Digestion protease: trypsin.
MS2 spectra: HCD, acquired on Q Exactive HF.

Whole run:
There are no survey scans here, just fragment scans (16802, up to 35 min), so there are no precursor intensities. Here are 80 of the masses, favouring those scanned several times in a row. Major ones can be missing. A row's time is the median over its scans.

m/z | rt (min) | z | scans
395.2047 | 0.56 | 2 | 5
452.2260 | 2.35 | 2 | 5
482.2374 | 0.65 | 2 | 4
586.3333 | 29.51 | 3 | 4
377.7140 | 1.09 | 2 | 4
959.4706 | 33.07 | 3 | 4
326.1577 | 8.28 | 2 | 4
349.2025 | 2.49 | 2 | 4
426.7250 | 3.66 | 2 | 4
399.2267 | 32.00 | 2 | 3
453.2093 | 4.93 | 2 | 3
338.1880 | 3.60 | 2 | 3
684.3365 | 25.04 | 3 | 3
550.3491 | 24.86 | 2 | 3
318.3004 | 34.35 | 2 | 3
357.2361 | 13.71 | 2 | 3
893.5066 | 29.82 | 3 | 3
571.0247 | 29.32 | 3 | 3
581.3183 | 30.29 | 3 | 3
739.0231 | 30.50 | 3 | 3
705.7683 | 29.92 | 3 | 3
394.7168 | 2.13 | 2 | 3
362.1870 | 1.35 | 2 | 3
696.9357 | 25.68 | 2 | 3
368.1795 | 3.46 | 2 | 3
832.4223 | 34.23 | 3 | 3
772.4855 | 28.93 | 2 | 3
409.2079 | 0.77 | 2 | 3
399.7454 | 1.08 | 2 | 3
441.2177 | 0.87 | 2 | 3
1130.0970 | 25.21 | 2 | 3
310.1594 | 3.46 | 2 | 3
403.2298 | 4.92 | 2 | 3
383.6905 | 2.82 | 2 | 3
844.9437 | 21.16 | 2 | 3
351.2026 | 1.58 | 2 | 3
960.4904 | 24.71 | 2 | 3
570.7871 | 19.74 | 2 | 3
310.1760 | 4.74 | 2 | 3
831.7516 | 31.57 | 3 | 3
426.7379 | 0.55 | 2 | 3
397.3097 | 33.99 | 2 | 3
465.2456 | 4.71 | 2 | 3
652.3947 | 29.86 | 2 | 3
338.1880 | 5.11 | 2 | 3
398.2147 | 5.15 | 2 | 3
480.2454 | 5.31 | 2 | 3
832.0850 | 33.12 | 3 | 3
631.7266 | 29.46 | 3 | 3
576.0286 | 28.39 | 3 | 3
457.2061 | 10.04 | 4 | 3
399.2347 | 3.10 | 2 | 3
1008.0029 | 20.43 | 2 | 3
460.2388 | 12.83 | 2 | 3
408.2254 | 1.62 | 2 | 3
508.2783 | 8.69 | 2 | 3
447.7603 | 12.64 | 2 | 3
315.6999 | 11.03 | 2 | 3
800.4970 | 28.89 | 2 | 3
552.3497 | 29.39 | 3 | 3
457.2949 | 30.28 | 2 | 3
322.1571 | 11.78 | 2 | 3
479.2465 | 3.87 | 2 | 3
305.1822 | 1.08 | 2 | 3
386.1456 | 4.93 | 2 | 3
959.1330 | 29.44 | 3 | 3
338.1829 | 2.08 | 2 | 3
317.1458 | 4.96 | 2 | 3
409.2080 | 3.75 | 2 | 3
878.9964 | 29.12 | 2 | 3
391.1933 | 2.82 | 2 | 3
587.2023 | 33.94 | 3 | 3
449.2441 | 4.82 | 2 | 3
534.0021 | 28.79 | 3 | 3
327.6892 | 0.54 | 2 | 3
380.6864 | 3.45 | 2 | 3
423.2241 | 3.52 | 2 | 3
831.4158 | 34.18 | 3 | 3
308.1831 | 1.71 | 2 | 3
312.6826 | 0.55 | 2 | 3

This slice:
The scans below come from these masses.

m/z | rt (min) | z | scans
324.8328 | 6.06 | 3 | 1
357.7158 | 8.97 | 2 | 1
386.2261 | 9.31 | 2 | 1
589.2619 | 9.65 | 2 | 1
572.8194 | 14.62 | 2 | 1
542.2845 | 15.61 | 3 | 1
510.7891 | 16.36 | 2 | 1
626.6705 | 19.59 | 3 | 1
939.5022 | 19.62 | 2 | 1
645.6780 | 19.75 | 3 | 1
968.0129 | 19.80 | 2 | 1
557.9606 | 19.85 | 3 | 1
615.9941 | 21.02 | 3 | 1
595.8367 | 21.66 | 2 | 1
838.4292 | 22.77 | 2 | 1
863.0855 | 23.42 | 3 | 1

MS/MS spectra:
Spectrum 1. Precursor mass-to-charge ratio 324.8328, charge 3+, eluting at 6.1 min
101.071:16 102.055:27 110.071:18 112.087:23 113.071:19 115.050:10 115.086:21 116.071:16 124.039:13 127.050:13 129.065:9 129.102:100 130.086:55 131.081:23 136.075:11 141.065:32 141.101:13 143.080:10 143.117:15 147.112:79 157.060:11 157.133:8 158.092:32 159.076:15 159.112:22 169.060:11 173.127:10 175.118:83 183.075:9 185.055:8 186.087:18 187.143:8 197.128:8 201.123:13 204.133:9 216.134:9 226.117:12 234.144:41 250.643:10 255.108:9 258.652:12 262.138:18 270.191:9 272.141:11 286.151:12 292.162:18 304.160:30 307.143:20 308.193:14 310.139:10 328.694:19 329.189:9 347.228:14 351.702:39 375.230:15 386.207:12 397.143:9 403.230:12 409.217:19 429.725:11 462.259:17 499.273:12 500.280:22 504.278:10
Peptide matches: {"NSDRPVER": "99%"}
Identified fragments:
* 175.118 = y1 +R
* 304.160 = y2 +E
* 403.230 = y3 +V
* 500.280 = y4 +P
* 250.643 = y4++
* 328.694 = y5++ +R
* 386.207 = y6++ +D
* 429.725 = y7++ +S
* 158.092 = y1-NH3
* 286.151 = y2-H2O
* 185.055 = b2-NH3
* 102.055 = imm E
* 112.087 = imm R-NH3

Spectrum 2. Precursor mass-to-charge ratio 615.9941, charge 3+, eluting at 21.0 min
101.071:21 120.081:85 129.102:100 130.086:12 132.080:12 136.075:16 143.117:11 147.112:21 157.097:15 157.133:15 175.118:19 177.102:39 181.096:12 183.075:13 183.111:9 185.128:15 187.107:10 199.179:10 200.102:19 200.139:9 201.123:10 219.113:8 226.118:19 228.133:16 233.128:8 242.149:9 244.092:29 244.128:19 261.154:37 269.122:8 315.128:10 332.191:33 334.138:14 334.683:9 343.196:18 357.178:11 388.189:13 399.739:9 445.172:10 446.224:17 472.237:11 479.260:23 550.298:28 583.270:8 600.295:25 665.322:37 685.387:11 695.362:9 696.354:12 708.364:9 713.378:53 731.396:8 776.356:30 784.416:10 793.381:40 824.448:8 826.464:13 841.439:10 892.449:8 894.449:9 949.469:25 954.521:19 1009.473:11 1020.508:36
Peptide matches: {"LDKDQLIAGVQDAFANK": "99%"}
Identified fragments:
* 147.112 = y1 +K
* 261.154 = y2 +N
* 332.191 = y3 +A
* 479.260 = y4 +F
* 550.298 = y5 +A
* 665.322 = y6 +D
* 793.381 = y7 +Q
* 892.449 = y8 +V
* 949.469 = y9 +G
* 1020.508 = y10 +A
* 472.237 = b4
* 600.295 = b5 +Q
* 713.378 = b6 +L
* 826.464 = b7 +I
* 954.521 = b9 +AG
* 129.102 = y1-H2O
* 130.086 = y1-NH3
* 244.128 = y2-NH3
* 776.356 = y7-NH3
* 388.189 = y7-H2O++
* 583.270 = b5-NH3
* 695.362 = b6-H2O
* 696.354 = b6-NH3
* 201.123 = a2
* 685.387 = a6
* 157.097 = int. GV
* 157.133 = int. IA-CO
* 185.128 = int. IA
* 200.139 = int. VQ-CO
* 219.113 = int. AF
* 228.133 = int. VQ
* 242.149 = int. QL
* 244.092 = int. DQ
* 315.128 = int. QDA
* 334.138 = int. DAF
* 357.178 = int. DQL
* 101.071 = imm Q
* 120.081 = imm F

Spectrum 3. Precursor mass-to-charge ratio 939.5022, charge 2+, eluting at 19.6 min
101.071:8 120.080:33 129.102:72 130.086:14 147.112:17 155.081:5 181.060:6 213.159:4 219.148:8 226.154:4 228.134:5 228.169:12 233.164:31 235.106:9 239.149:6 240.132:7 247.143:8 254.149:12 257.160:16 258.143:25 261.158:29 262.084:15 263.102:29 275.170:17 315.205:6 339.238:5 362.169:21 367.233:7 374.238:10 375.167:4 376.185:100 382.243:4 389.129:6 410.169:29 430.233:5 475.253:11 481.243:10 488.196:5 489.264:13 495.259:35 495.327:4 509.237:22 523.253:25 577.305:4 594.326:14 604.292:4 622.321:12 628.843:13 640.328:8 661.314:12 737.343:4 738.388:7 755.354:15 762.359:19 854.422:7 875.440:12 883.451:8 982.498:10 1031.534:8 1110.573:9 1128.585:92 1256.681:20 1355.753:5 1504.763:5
Peptide matches: {"IFDFVKPGVITGDDVQK": "99%"}
Identified fragments:
* 147.112 = y1 +K
* 275.170 = y2 +Q
* 374.238 = y3 +V
* 489.264 = y4 +D
* 604.292 = y5 +D
* 661.314 = y6 +G
* 762.359 = y7 +T
* 875.440 = y8 +I
* 1031.534 = y10 +GV
* 1128.585 = y11 +P
* 1256.681 = y12 +K
* 628.843 = y12++
* 1355.753 = y13 +V
* 261.158 = b2 +IF
* 376.185 = b3 +D
* 523.253 = b4 +F
* 622.321 = b5 +V
* 1504.763 = b14
* 129.102 = y1-H2O
* 130.086 = y1-NH3
* 257.160 = y2-H2O
* 258.143 = y2-NH3
* 1110.573 = y11-H2O
* 233.164 = a2
* 495.259 = a4
* 594.326 = a5
* 155.081 = int. PG
* 213.159 = int. VI
* 219.148 = int. FV-CO
* 226.154 = int. KP
* 228.134 = int. VQ
* 228.169 = int. VK
* 235.106 = int. FD-CO
* 247.143 = int. FV
* 254.149 = int. PGV
* 263.102 = int. FD
* 362.169 = int. DFV
* 367.233 = int. PGVI
* 382.243 = int. VKPG
* 389.129 = int. TGDD
* 410.169 = int. FDF
* 509.237 = int. FDFV
* 101.071 = imm Q
* 120.080 = imm F

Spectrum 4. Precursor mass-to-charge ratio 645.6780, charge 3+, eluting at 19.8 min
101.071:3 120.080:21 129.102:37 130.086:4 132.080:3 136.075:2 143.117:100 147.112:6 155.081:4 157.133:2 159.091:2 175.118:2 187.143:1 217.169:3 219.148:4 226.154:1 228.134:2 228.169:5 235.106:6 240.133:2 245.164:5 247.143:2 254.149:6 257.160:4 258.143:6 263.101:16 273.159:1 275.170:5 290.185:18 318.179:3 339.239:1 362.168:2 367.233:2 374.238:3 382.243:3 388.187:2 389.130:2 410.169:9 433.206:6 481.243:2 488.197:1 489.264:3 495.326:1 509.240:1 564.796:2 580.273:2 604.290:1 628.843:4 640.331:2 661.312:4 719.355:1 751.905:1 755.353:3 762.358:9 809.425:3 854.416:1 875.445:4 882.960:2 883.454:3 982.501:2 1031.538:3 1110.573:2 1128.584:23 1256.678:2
Against scan 3, the neutral mass is about 57.02 Da heavier. Recurring here: that scan's y5, y6, y7, y8, y10, y11, y12 and y12++. Moved by the same mass: scan 3's b2 to 318.179, b3 to 433.206, b4 to 580.273.
Peptide matches: {"[Carbamidomethyl]-IFDFVKPGVITGDDVQK": "90%"}
Identified fragments:
* 147.112 = y1 +K
* 275.170 = y2 +Q
* 374.238 = y3 +V
* 489.264 = y4 +D
* 604.290 = y5 +D
* 661.312 = y6 +G
* 762.358 = y7 +T
* 875.445 = y8 +I
* 1031.538 = y10 +GV
* 1128.584 = y11 +P
* 564.796 = y11++
* 1256.678 = y12 +K
* 628.843 = y12++
* 751.905 = y14++ +FV
* 809.425 = y15++ +D
* 882.960 = y16++ +F
* 318.179 = b2 +[Carbamidomethyl]-IF
* 433.206 = b3 +D
* 580.273 = b4 +F
* 129.102 = y1-H2O
* 130.086 = y1-NH3
* 257.160 = y2-H2O
* 258.143 = y2-NH3
* 1110.573 = y11-H2O
* 143.117 = a1
* 290.185 = a2
* 155.081 = int. PG
* 219.148 = int. FV-CO
* 226.154 = int. KP
* 228.134 = int. VQ
* 228.169 = int. VK
* 235.106 = int. FD-CO
* 247.143 = int. FV
* 254.149 = int. PGV
* 263.101 = int. FD
* 362.168 = int. DFV
* 367.233 = int. PGVI
* 382.243 = int. VKPG
* 389.130 = int. TGDD
* 410.169 = int. FDF
* 509.240 = int. FDFV
* 101.071 = imm Q
* 120.080 = imm F
* 883.454 = y16++ M+1

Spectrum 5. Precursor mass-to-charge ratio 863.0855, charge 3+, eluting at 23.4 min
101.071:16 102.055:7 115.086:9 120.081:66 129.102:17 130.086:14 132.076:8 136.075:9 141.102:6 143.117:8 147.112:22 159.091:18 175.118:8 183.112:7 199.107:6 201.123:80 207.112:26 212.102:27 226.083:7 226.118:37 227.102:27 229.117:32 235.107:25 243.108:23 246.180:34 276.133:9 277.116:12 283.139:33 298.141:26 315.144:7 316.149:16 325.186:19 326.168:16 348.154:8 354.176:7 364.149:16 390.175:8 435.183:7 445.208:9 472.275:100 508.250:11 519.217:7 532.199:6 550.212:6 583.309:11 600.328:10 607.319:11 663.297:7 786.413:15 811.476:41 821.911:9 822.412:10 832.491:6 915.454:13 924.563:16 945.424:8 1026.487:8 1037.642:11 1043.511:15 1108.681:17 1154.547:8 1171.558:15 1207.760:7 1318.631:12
Peptide matches: {"DISFEAPNAPQVFQQEWQPEVK": "99%"}
Identified fragments:
* 147.112 = y1 +K
* 246.180 = y2 +V
* 472.275 = y4 +PE
* 600.328 = y5 +Q
* 786.413 = y6 +W
* 915.454 = y7 +E
* 1043.511 = y8 +Q
* 1171.558 = y9 +Q
* 1318.631 = y10 +F
* 821.911 = y13++ +PQV
* 229.117 = b2 +DI
* 316.149 = b3 +S
* 663.297 = b6 +FEA
* 945.424 = b9 +PNA
* 129.102 = y1-H2O
* 130.086 = y1-NH3
* 583.309 = y5-NH3
* 1026.487 = y8-NH3
* 1154.547 = y9-NH3
* 298.141 = b3-H2O
* 445.208 = b4-H2O
* 201.123 = a2
* 199.107 = int. PE-CO
* 207.112 = int. SF-CO
* 212.102 = int. PN
* 226.118 = int. PQ
* 227.102 = int. PE
* 235.107 = int. SF
* 276.133 = int. FQ
* 277.116 = int. FE
* 283.139 = int. APN
* 315.144 = int. WQ
* 325.186 = int. PQV
* 326.168 = int. PEV
* 348.154 = int. FEA
* 354.176 = int. APNA
* 364.149 = int. SFE
* 435.183 = int. SFEA
* 508.250 = int. PNAPQ
* 607.319 = int. PNAPQV
* 101.071 = imm Q
* 102.055 = imm E
* 120.081 = imm F
* 159.091 = imm W
* 822.412 = y13++ M+1

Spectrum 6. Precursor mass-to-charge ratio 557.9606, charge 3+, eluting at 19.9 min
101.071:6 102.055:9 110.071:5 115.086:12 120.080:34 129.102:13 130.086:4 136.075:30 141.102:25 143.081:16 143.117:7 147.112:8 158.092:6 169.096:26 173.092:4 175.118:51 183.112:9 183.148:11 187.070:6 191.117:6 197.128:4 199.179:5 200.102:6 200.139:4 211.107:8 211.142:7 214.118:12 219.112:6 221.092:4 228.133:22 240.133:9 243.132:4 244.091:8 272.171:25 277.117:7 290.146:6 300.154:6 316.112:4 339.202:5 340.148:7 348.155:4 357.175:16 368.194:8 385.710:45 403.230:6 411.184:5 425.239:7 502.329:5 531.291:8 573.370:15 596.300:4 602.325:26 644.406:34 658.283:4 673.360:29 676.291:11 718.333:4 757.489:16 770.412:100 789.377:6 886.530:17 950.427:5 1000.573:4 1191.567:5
Peptide matches: {"AAAFEGELIPAAQIDR": "99%"}
Identified fragments:
* 175.118 = y1 +R
* 290.146 = y2 +D
* 403.230 = y3 +I
* 531.291 = y4 +Q
* 602.325 = y5 +A
* 673.360 = y6 +A
* 770.412 = y7 +P
* 385.710 = y7++
* 143.081 = b2 +AA
* 214.118 = b3 +A
* 676.291 = b7
* 789.377 = b8 +L
* 158.092 = y1-NH3
* 658.283 = b7-H2O
* 115.086 = a2
* 141.102 = int. PA-CO
* 169.096 = int. PA
* 183.148 = int. IP-CO
* 187.070 = int. EG
* 191.117 = int. AF-CO
* 200.102 = int. AQ
* 211.142 = int. IP
* 219.112 = int. AF
* 240.133 = int. PAA
* 243.132 = int. EL
* 277.117 = int. FE
* 300.154 = int. GEL
* 316.112 = int. EGE
* 348.155 = int. AFE
* 357.175 = int. QID
* 368.194 = int. PAAQ
* 596.300 = int. PAAQID
* 101.071 = imm Q
* 102.055 = imm E
* 120.080 = imm F

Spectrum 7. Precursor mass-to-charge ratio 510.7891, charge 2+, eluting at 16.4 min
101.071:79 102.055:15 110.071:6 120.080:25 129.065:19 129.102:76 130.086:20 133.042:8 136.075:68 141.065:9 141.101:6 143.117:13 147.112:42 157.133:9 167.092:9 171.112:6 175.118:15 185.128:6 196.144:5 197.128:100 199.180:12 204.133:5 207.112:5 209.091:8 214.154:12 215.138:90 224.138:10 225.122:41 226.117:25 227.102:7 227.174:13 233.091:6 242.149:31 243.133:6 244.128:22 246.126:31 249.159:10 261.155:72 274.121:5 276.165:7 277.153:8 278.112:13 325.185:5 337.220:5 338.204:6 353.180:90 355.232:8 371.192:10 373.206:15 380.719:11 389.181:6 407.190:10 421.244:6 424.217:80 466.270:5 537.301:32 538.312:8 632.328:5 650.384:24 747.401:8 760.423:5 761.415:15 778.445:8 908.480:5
Peptide matches: {"ELQLIYNK": "99%"}
Identified fragments:
* 147.112 = y1 +K
* 261.155 = y2 +N
* 424.217 = y3 +Y
* 537.301 = y4 +I
* 650.384 = y5 +L
* 778.445 = y6 +Q
* 243.133 = b2 +EL
* 371.192 = b3 +Q
* 760.423 = b6 +LIY
* 129.102 = y1-H2O
* 130.086 = y1-NH3
* 244.128 = y2-NH3
* 407.190 = y3-NH3
* 761.415 = y6-NH3
* 225.122 = b2-H2O
* 353.180 = b3-H2O
* 102.055 = a1
* 215.138 = a2
* 199.180 = int. LI-CO
* 214.154 = int. LQ-CO
* 227.174 = int. LI
* 242.149 = int. LQ
* 249.159 = int. IY-CO
* 277.153 = int. IY
* 278.112 = int. YN
* 355.232 = int. LQL
* 101.071 = imm Q
* 136.075 = imm Y

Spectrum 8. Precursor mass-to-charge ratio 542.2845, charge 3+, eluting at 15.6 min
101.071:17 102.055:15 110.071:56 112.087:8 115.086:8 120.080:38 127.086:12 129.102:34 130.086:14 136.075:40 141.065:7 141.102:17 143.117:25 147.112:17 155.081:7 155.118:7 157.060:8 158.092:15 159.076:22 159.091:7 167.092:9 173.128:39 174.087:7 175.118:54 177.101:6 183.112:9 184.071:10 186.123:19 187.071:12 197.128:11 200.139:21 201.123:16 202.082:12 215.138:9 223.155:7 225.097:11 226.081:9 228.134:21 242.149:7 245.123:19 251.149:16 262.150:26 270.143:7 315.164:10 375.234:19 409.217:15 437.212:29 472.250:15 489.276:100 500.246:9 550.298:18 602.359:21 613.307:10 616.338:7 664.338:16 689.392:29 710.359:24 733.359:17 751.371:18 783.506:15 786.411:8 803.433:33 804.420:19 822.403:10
Peptide matches: {"DALHLNSANSINISR": "99%"}
Identified fragments:
* 175.118 = y1 +R
* 262.150 = y2 +S
* 375.234 = y3 +I
* 489.276 = y4 +N
* 602.359 = y5 +I
* 689.392 = y6 +S
* 803.433 = y7 +N
* 187.071 = b2 +DA
* 437.212 = b4 +LH
* 550.298 = b5 +L
* 664.338 = b6 +N
* 751.371 = b7 +S
* 822.403 = b8 +A
* 158.092 = y1-NH3
* 245.123 = y2-NH3
* 472.250 = y4-NH3
* 786.411 = y7-NH3
* 733.359 = b7-H2O
* 159.076 = a2
* 409.217 = a4
* 173.128 = int. SI-CO
* 174.087 = int. NS-CO
* 183.112 = int. SI-H2O
* 184.071 = int. NS-H2O
* 200.139 = int. LN-CO
* 201.123 = int. SI
* 202.082 = int. NS
* 223.155 = int. LH-CO
* 228.134 = int. LN
* 251.149 = int. LH
* 315.164 = int. LNS
* 110.071 = imm H
* 112.087 = imm R-NH3

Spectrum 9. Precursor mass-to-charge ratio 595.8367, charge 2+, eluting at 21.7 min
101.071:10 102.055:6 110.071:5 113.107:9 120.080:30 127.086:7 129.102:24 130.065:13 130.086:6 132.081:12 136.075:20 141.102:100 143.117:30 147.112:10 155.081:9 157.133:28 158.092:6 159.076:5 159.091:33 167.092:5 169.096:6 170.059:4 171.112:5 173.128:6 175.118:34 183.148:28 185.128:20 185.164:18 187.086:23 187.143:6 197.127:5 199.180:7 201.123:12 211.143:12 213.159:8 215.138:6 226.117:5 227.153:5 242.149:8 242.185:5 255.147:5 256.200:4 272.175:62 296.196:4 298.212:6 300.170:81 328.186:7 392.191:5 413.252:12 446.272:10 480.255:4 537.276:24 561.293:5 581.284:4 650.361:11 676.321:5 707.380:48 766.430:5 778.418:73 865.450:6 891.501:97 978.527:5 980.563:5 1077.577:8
Peptide matches: {"IWLAGLGAYAR": "75%", "IWLAGIGAYAR": "20%"}
Identified fragments for the first candidate:
* 175.118 = y1 +R
* 480.255 = y4 +AYA
* 537.276 = y5 +G
* 650.361 = y6 +L
* 707.380 = y7 +G
* 778.418 = y8 +A
* 891.501 = y9 +L
* 1077.577 = y10 +W
* 300.170 = b2 +IW
* 413.252 = b3 +L
* 158.092 = y1-NH3
* 392.191 = y3-NH3
* 272.175 = a2
* 143.117 = int. GL-CO
* 157.133 = int. LA-CO
* 171.112 = int. GL
* 185.128 = int. LA
* 242.149 = int. LAG
* 136.075 = imm Y
* 159.091 = imm W

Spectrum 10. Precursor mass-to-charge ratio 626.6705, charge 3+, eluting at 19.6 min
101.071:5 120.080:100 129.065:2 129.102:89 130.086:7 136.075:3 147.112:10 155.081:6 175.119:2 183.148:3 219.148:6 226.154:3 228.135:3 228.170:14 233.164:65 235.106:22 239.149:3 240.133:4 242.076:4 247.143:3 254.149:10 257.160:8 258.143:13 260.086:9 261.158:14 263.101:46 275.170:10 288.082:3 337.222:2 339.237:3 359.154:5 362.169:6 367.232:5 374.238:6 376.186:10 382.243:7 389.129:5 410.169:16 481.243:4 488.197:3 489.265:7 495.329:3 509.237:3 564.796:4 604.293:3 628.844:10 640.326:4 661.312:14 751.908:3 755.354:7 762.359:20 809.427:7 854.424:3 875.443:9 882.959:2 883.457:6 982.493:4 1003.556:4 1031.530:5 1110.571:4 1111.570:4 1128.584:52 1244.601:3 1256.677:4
Same neutral mass as scan 3, at another charge and at about the same time. The peaks in common include that scan's y5, y6, y7, y8, y10, y11, y12 and y12++.
Peptide matches: {"IFDFVKPGVITGDDVQK": "99%"}
Identified fragments:
* 147.112 = y1 +K
* 275.170 = y2 +Q
* 374.238 = y3 +V
* 489.265 = y4 +D
* 604.293 = y5 +D
* 661.312 = y6 +G
* 762.359 = y7 +T
* 875.443 = y8 +I
* 1031.530 = y10 +GV
* 1128.584 = y11 +P
* 564.796 = y11++
* 1256.677 = y12 +K
* 628.844 = y12++
* 751.908 = y14++ +FV
* 809.427 = y15++ +D
* 882.959 = y16++ +F
* 261.158 = b2 +IF
* 376.186 = b3 +D
* 1003.556 = b9
* 129.102 = y1-H2O
* 130.086 = y1-NH3
* 257.160 = y2-H2O
* 258.143 = y2-NH3
* 1110.571 = y11-H2O
* 233.164 = a2
* 155.081 = int. PG
* 219.148 = int. FV-CO
* 226.154 = int. KP
* 228.135 = int. VQ
* 228.170 = int. VK
* 235.106 = int. FD-CO
* 247.143 = int. FV
* 254.149 = int. PGV
* 263.101 = int. FD
* 288.082 = int. GDD
* 362.169 = int. DFV
* 367.232 = int. PGVI
* 382.243 = int. VKPG
* 389.129 = int. TGDD
* 410.169 = int. FDF
* 509.237 = int. FDFV
* 101.071 = imm Q
* 120.080 = imm F
* 1111.570 = y11-H2O M+1

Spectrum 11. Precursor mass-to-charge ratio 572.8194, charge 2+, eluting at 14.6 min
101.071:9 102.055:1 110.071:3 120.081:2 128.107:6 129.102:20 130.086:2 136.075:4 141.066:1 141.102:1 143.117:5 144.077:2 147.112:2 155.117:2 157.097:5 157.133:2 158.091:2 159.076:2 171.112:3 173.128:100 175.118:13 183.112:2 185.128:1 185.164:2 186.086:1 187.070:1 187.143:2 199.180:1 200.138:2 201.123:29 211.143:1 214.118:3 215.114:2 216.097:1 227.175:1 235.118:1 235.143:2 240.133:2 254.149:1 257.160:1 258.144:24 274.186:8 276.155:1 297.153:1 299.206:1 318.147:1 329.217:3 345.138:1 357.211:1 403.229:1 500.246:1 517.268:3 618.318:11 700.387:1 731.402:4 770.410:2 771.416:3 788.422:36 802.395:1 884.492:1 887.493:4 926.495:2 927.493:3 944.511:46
Peptide matches: {"TVGVGLTNEVR": "99%"}
Identified fragments:
* 175.118 = y1 +R
* 274.186 = y2 +V
* 403.229 = y3 +E
* 517.268 = y4 +N
* 618.318 = y5 +T
* 731.402 = y6 +L
* 788.422 = y7 +G
* 887.493 = y8 +V
* 944.511 = y9 +G
* 201.123 = b2 +TV
* 258.144 = b3 +G
* 357.211 = b4 +V
* 158.091 = y1-NH3
* 257.160 = y2-NH3
* 500.246 = y4-NH3
* 770.410 = y7-H2O
* 926.495 = y9-H2O
* 927.493 = y9-NH3
* 183.112 = b2-H2O
* 240.133 = b3-H2O
* 173.128 = a2
* 329.217 = a4
* 129.102 = int. VG-CO
* 143.117 = int. GL-CO
* 157.097 = int. VG
* 171.112 = int. GL
* 214.118 = int. GVG
* 216.097 = int. TN
* 345.138 = int. TNE
* 102.055 = imm E

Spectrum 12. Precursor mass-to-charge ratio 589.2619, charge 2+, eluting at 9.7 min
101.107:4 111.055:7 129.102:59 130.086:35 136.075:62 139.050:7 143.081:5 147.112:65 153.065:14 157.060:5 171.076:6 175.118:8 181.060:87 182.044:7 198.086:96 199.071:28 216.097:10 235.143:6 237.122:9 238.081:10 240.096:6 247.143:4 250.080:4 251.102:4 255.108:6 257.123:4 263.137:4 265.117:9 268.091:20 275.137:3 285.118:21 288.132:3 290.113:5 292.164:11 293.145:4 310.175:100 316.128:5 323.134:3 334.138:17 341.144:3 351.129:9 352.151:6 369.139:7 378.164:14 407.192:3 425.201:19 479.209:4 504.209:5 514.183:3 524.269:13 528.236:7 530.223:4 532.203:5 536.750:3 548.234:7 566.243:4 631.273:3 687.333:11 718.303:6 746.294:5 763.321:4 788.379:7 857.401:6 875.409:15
Peptide matches: unknown

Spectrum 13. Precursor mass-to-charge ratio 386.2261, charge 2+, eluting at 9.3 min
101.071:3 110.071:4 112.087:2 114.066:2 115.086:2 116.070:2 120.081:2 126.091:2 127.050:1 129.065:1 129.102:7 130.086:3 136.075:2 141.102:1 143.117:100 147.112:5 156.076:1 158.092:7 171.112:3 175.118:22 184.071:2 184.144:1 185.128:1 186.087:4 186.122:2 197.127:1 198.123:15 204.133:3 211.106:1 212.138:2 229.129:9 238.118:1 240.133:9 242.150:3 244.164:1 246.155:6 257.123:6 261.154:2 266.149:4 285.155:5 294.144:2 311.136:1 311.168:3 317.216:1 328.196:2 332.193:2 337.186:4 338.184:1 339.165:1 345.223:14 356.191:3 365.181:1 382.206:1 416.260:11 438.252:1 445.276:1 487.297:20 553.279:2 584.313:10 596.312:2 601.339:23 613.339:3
Peptide matches: {"[Carbamidomethyl]-LNAAVAR": "85%"}
Identified fragments:
* 175.118 = y1 +R
* 246.155 = y2 +A
* 345.223 = y3 +V
* 416.260 = y4 +A
* 487.297 = y5 +A
* 601.339 = y6 +N
* 171.112 = b1 +[Carbamidomethyl]-L
* 285.155 = b2 +N
* 356.191 = b3 +A
* 158.092 = y1-NH3
* 229.129 = y2-NH3
* 584.313 = y6-NH3
* 338.184 = b3-H2O
* 339.165 = b3-NH3
* 143.117 = a1
* 328.196 = a3
* 186.087 = int. NA
* 242.150 = int. AAV
* 257.123 = int. NAA
* 112.087 = imm R-NH3

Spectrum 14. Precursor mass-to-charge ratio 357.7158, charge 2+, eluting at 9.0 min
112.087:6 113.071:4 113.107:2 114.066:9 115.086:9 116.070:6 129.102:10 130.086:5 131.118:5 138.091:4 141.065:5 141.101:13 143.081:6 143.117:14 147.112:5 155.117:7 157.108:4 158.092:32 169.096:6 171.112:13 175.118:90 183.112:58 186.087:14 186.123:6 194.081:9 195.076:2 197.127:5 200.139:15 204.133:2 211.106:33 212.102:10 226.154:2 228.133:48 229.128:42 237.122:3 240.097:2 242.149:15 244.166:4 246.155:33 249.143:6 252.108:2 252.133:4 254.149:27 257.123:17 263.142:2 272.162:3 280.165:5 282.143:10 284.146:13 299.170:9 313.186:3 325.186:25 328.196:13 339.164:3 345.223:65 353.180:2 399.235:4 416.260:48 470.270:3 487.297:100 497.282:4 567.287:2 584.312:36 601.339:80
Compared with scan 13, the neutral mass is about 57.02 Da lighter. The peaks in common include that scan's y1, y2, y3, y4, y5 and y6. Moved by the same mass: that scan's b2 to 228.133, b3 to 299.170.
Peptide matches: {"LNAAVAR": "99%"}
Identified fragments:
* 175.118 = y1 +R
* 246.155 = y2 +A
* 345.223 = y3 +V
* 416.260 = y4 +A
* 487.297 = y5 +A
* 601.339 = y6 +N
* 228.133 = b2 +LN
* 299.170 = b3 +A
* 157.108 = y1-H2O
* 158.092 = y1-NH3
* 229.128 = y2-NH3
* 328.196 = y3-NH3
* 399.235 = y4-NH3
* 470.270 = y5-NH3
* 584.312 = y6-NH3
* 211.106 = b2-NH3
* 282.143 = b3-NH3
* 353.180 = b4-NH3
* 200.139 = a2
* 115.086 = int. AA-CO
* 143.081 = int. AA
* 143.117 = int. AV-CO
* 171.112 = int. AV
* 186.087 = int. NA
* 242.149 = int. AAV
* 257.123 = int. NAA
* 313.186 = int. AAVA
* 112.087 = imm R-NH3

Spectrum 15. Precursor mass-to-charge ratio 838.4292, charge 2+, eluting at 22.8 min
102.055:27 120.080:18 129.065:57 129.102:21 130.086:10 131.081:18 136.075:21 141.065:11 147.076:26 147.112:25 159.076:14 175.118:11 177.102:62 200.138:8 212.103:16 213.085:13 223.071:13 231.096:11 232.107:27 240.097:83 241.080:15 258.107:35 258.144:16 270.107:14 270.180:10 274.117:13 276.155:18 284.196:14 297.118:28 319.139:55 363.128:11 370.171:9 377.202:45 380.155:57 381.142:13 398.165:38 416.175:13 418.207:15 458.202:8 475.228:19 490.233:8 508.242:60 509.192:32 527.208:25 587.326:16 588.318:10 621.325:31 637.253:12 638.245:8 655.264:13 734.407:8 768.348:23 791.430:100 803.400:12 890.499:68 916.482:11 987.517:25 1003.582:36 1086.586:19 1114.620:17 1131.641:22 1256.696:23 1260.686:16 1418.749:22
Peptide matches: {"EQGTEQLVGLIMTEK": "99%"}
Identified fragments:
* 147.112 = y1 +K
* 276.155 = y2 +E
* 377.202 = y3 +T
* 508.242 = y4 +M
* 621.325 = y5 +I
* 734.407 = y6 +L
* 791.430 = y7 +G
* 890.499 = y8 +V
* 1003.582 = y9 +L
* 1131.641 = y10 +Q
* 1260.686 = y11 +E
* 1418.749 = y13 +GT
* 258.107 = b2 +EQ
* 416.175 = b4 +GT
* 129.102 = y1-H2O
* 130.086 = y1-NH3
* 258.144 = y2-H2O
* 490.233 = y4-H2O
* 1114.620 = y10-NH3
* 240.097 = b2-H2O
* 241.080 = b2-NH3
* 297.118 = b3-H2O
* 398.165 = b4-H2O
* 527.208 = b5-H2O
* 655.264 = b6-H2O
* 768.348 = b7-H2O
* 102.055 = a1
* 131.081 = int. GT-CO
* 141.065 = int. GT-H2O
* 159.076 = int. GT
* 213.085 = int. TE-H2O
* 231.096 = int. TE
* 270.180 = int. LVG
* 284.196 = int. GLI

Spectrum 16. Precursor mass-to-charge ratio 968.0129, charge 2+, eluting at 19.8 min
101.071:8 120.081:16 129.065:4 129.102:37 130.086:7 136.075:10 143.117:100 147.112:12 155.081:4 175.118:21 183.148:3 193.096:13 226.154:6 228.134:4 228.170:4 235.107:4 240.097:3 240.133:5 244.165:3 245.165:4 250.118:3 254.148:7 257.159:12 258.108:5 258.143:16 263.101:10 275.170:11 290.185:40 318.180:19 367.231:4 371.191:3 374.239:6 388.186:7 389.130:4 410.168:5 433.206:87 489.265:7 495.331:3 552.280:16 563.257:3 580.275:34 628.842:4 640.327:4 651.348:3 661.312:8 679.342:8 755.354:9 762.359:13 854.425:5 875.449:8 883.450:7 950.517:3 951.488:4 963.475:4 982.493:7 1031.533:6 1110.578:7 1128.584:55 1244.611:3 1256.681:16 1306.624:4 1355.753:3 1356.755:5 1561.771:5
Same neutral mass as scan 4, in a different charge state and at about the same time. Recurring here: that scan's y4, y6, y7, y8, y10, y11, y12 and y12++.
Peptide matches: {"[Carbamidomethyl]-IFDFVKPGVITGDDVQK": "75%"}
Identified fragments:
* 147.112 = y1 +K
* 275.170 = y2 +Q
* 374.239 = y3 +V
* 489.265 = y4 +D
* 661.312 = y6 +GD
* 762.359 = y7 +T
* 875.449 = y8 +I
* 1031.533 = y10 +GV
* 1128.584 = y11 +P
* 1256.681 = y12 +K
* 628.842 = y12++
* 1355.753 = y13 +V
* 318.180 = b2 +[Carbamidomethyl]-IF
* 433.206 = b3 +D
* 580.275 = b4 +F
* 679.342 = b5 +V
* 1561.771 = b14
* 129.102 = y1-H2O
* 130.086 = y1-NH3
* 257.159 = y2-H2O
* 258.143 = y2-NH3
* 1110.578 = y11-H2O
* 143.117 = a1
* 290.185 = a2
* 552.280 = a4
* 651.348 = a5
* 155.081 = int. PG
* 226.154 = int. KP
* 228.134 = int. VQ
* 228.170 = int. VK
* 235.107 = int. FD-CO
* 254.148 = int. PGV
* 263.101 = int. FD
* 367.231 = int. PGVI
* 389.130 = int. TGDD
* 410.168 = int. FDF
* 101.071 = imm Q
* 120.081 = imm F
* 1356.755 = y13 M+1

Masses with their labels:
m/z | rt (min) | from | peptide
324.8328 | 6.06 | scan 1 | NSDRPVER
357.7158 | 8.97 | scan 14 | LNAAVAR
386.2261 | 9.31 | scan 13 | [Carbamidomethyl]-LNAAVAR
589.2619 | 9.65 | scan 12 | no label
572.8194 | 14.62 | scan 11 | TVGVGLTNEVR
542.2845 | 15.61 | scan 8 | DALHLNSANSINISR
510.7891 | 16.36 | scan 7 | ELQLIYNK
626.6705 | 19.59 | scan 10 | IFDFVKPGVITGDDVQK
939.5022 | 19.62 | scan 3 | IFDFVKPGVITGDDVQK
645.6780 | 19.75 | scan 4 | [Carbamidomethyl]-IFDFVKPGVITGDDVQK
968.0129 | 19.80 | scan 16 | [Carbamidomethyl]-IFDFVKPGVITGDDVQK (uncertain)
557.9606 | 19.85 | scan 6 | AAAFEGELIPAAQIDR
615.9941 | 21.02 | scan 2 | LDKDQLIAGVQDAFANK
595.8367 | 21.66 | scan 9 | IWLAGLGAYAR (I or L uncertain)
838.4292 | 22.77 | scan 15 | EQGTEQLVGLIMTEK
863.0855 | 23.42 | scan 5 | DISFEAPNAPQVFQQEWQPEVK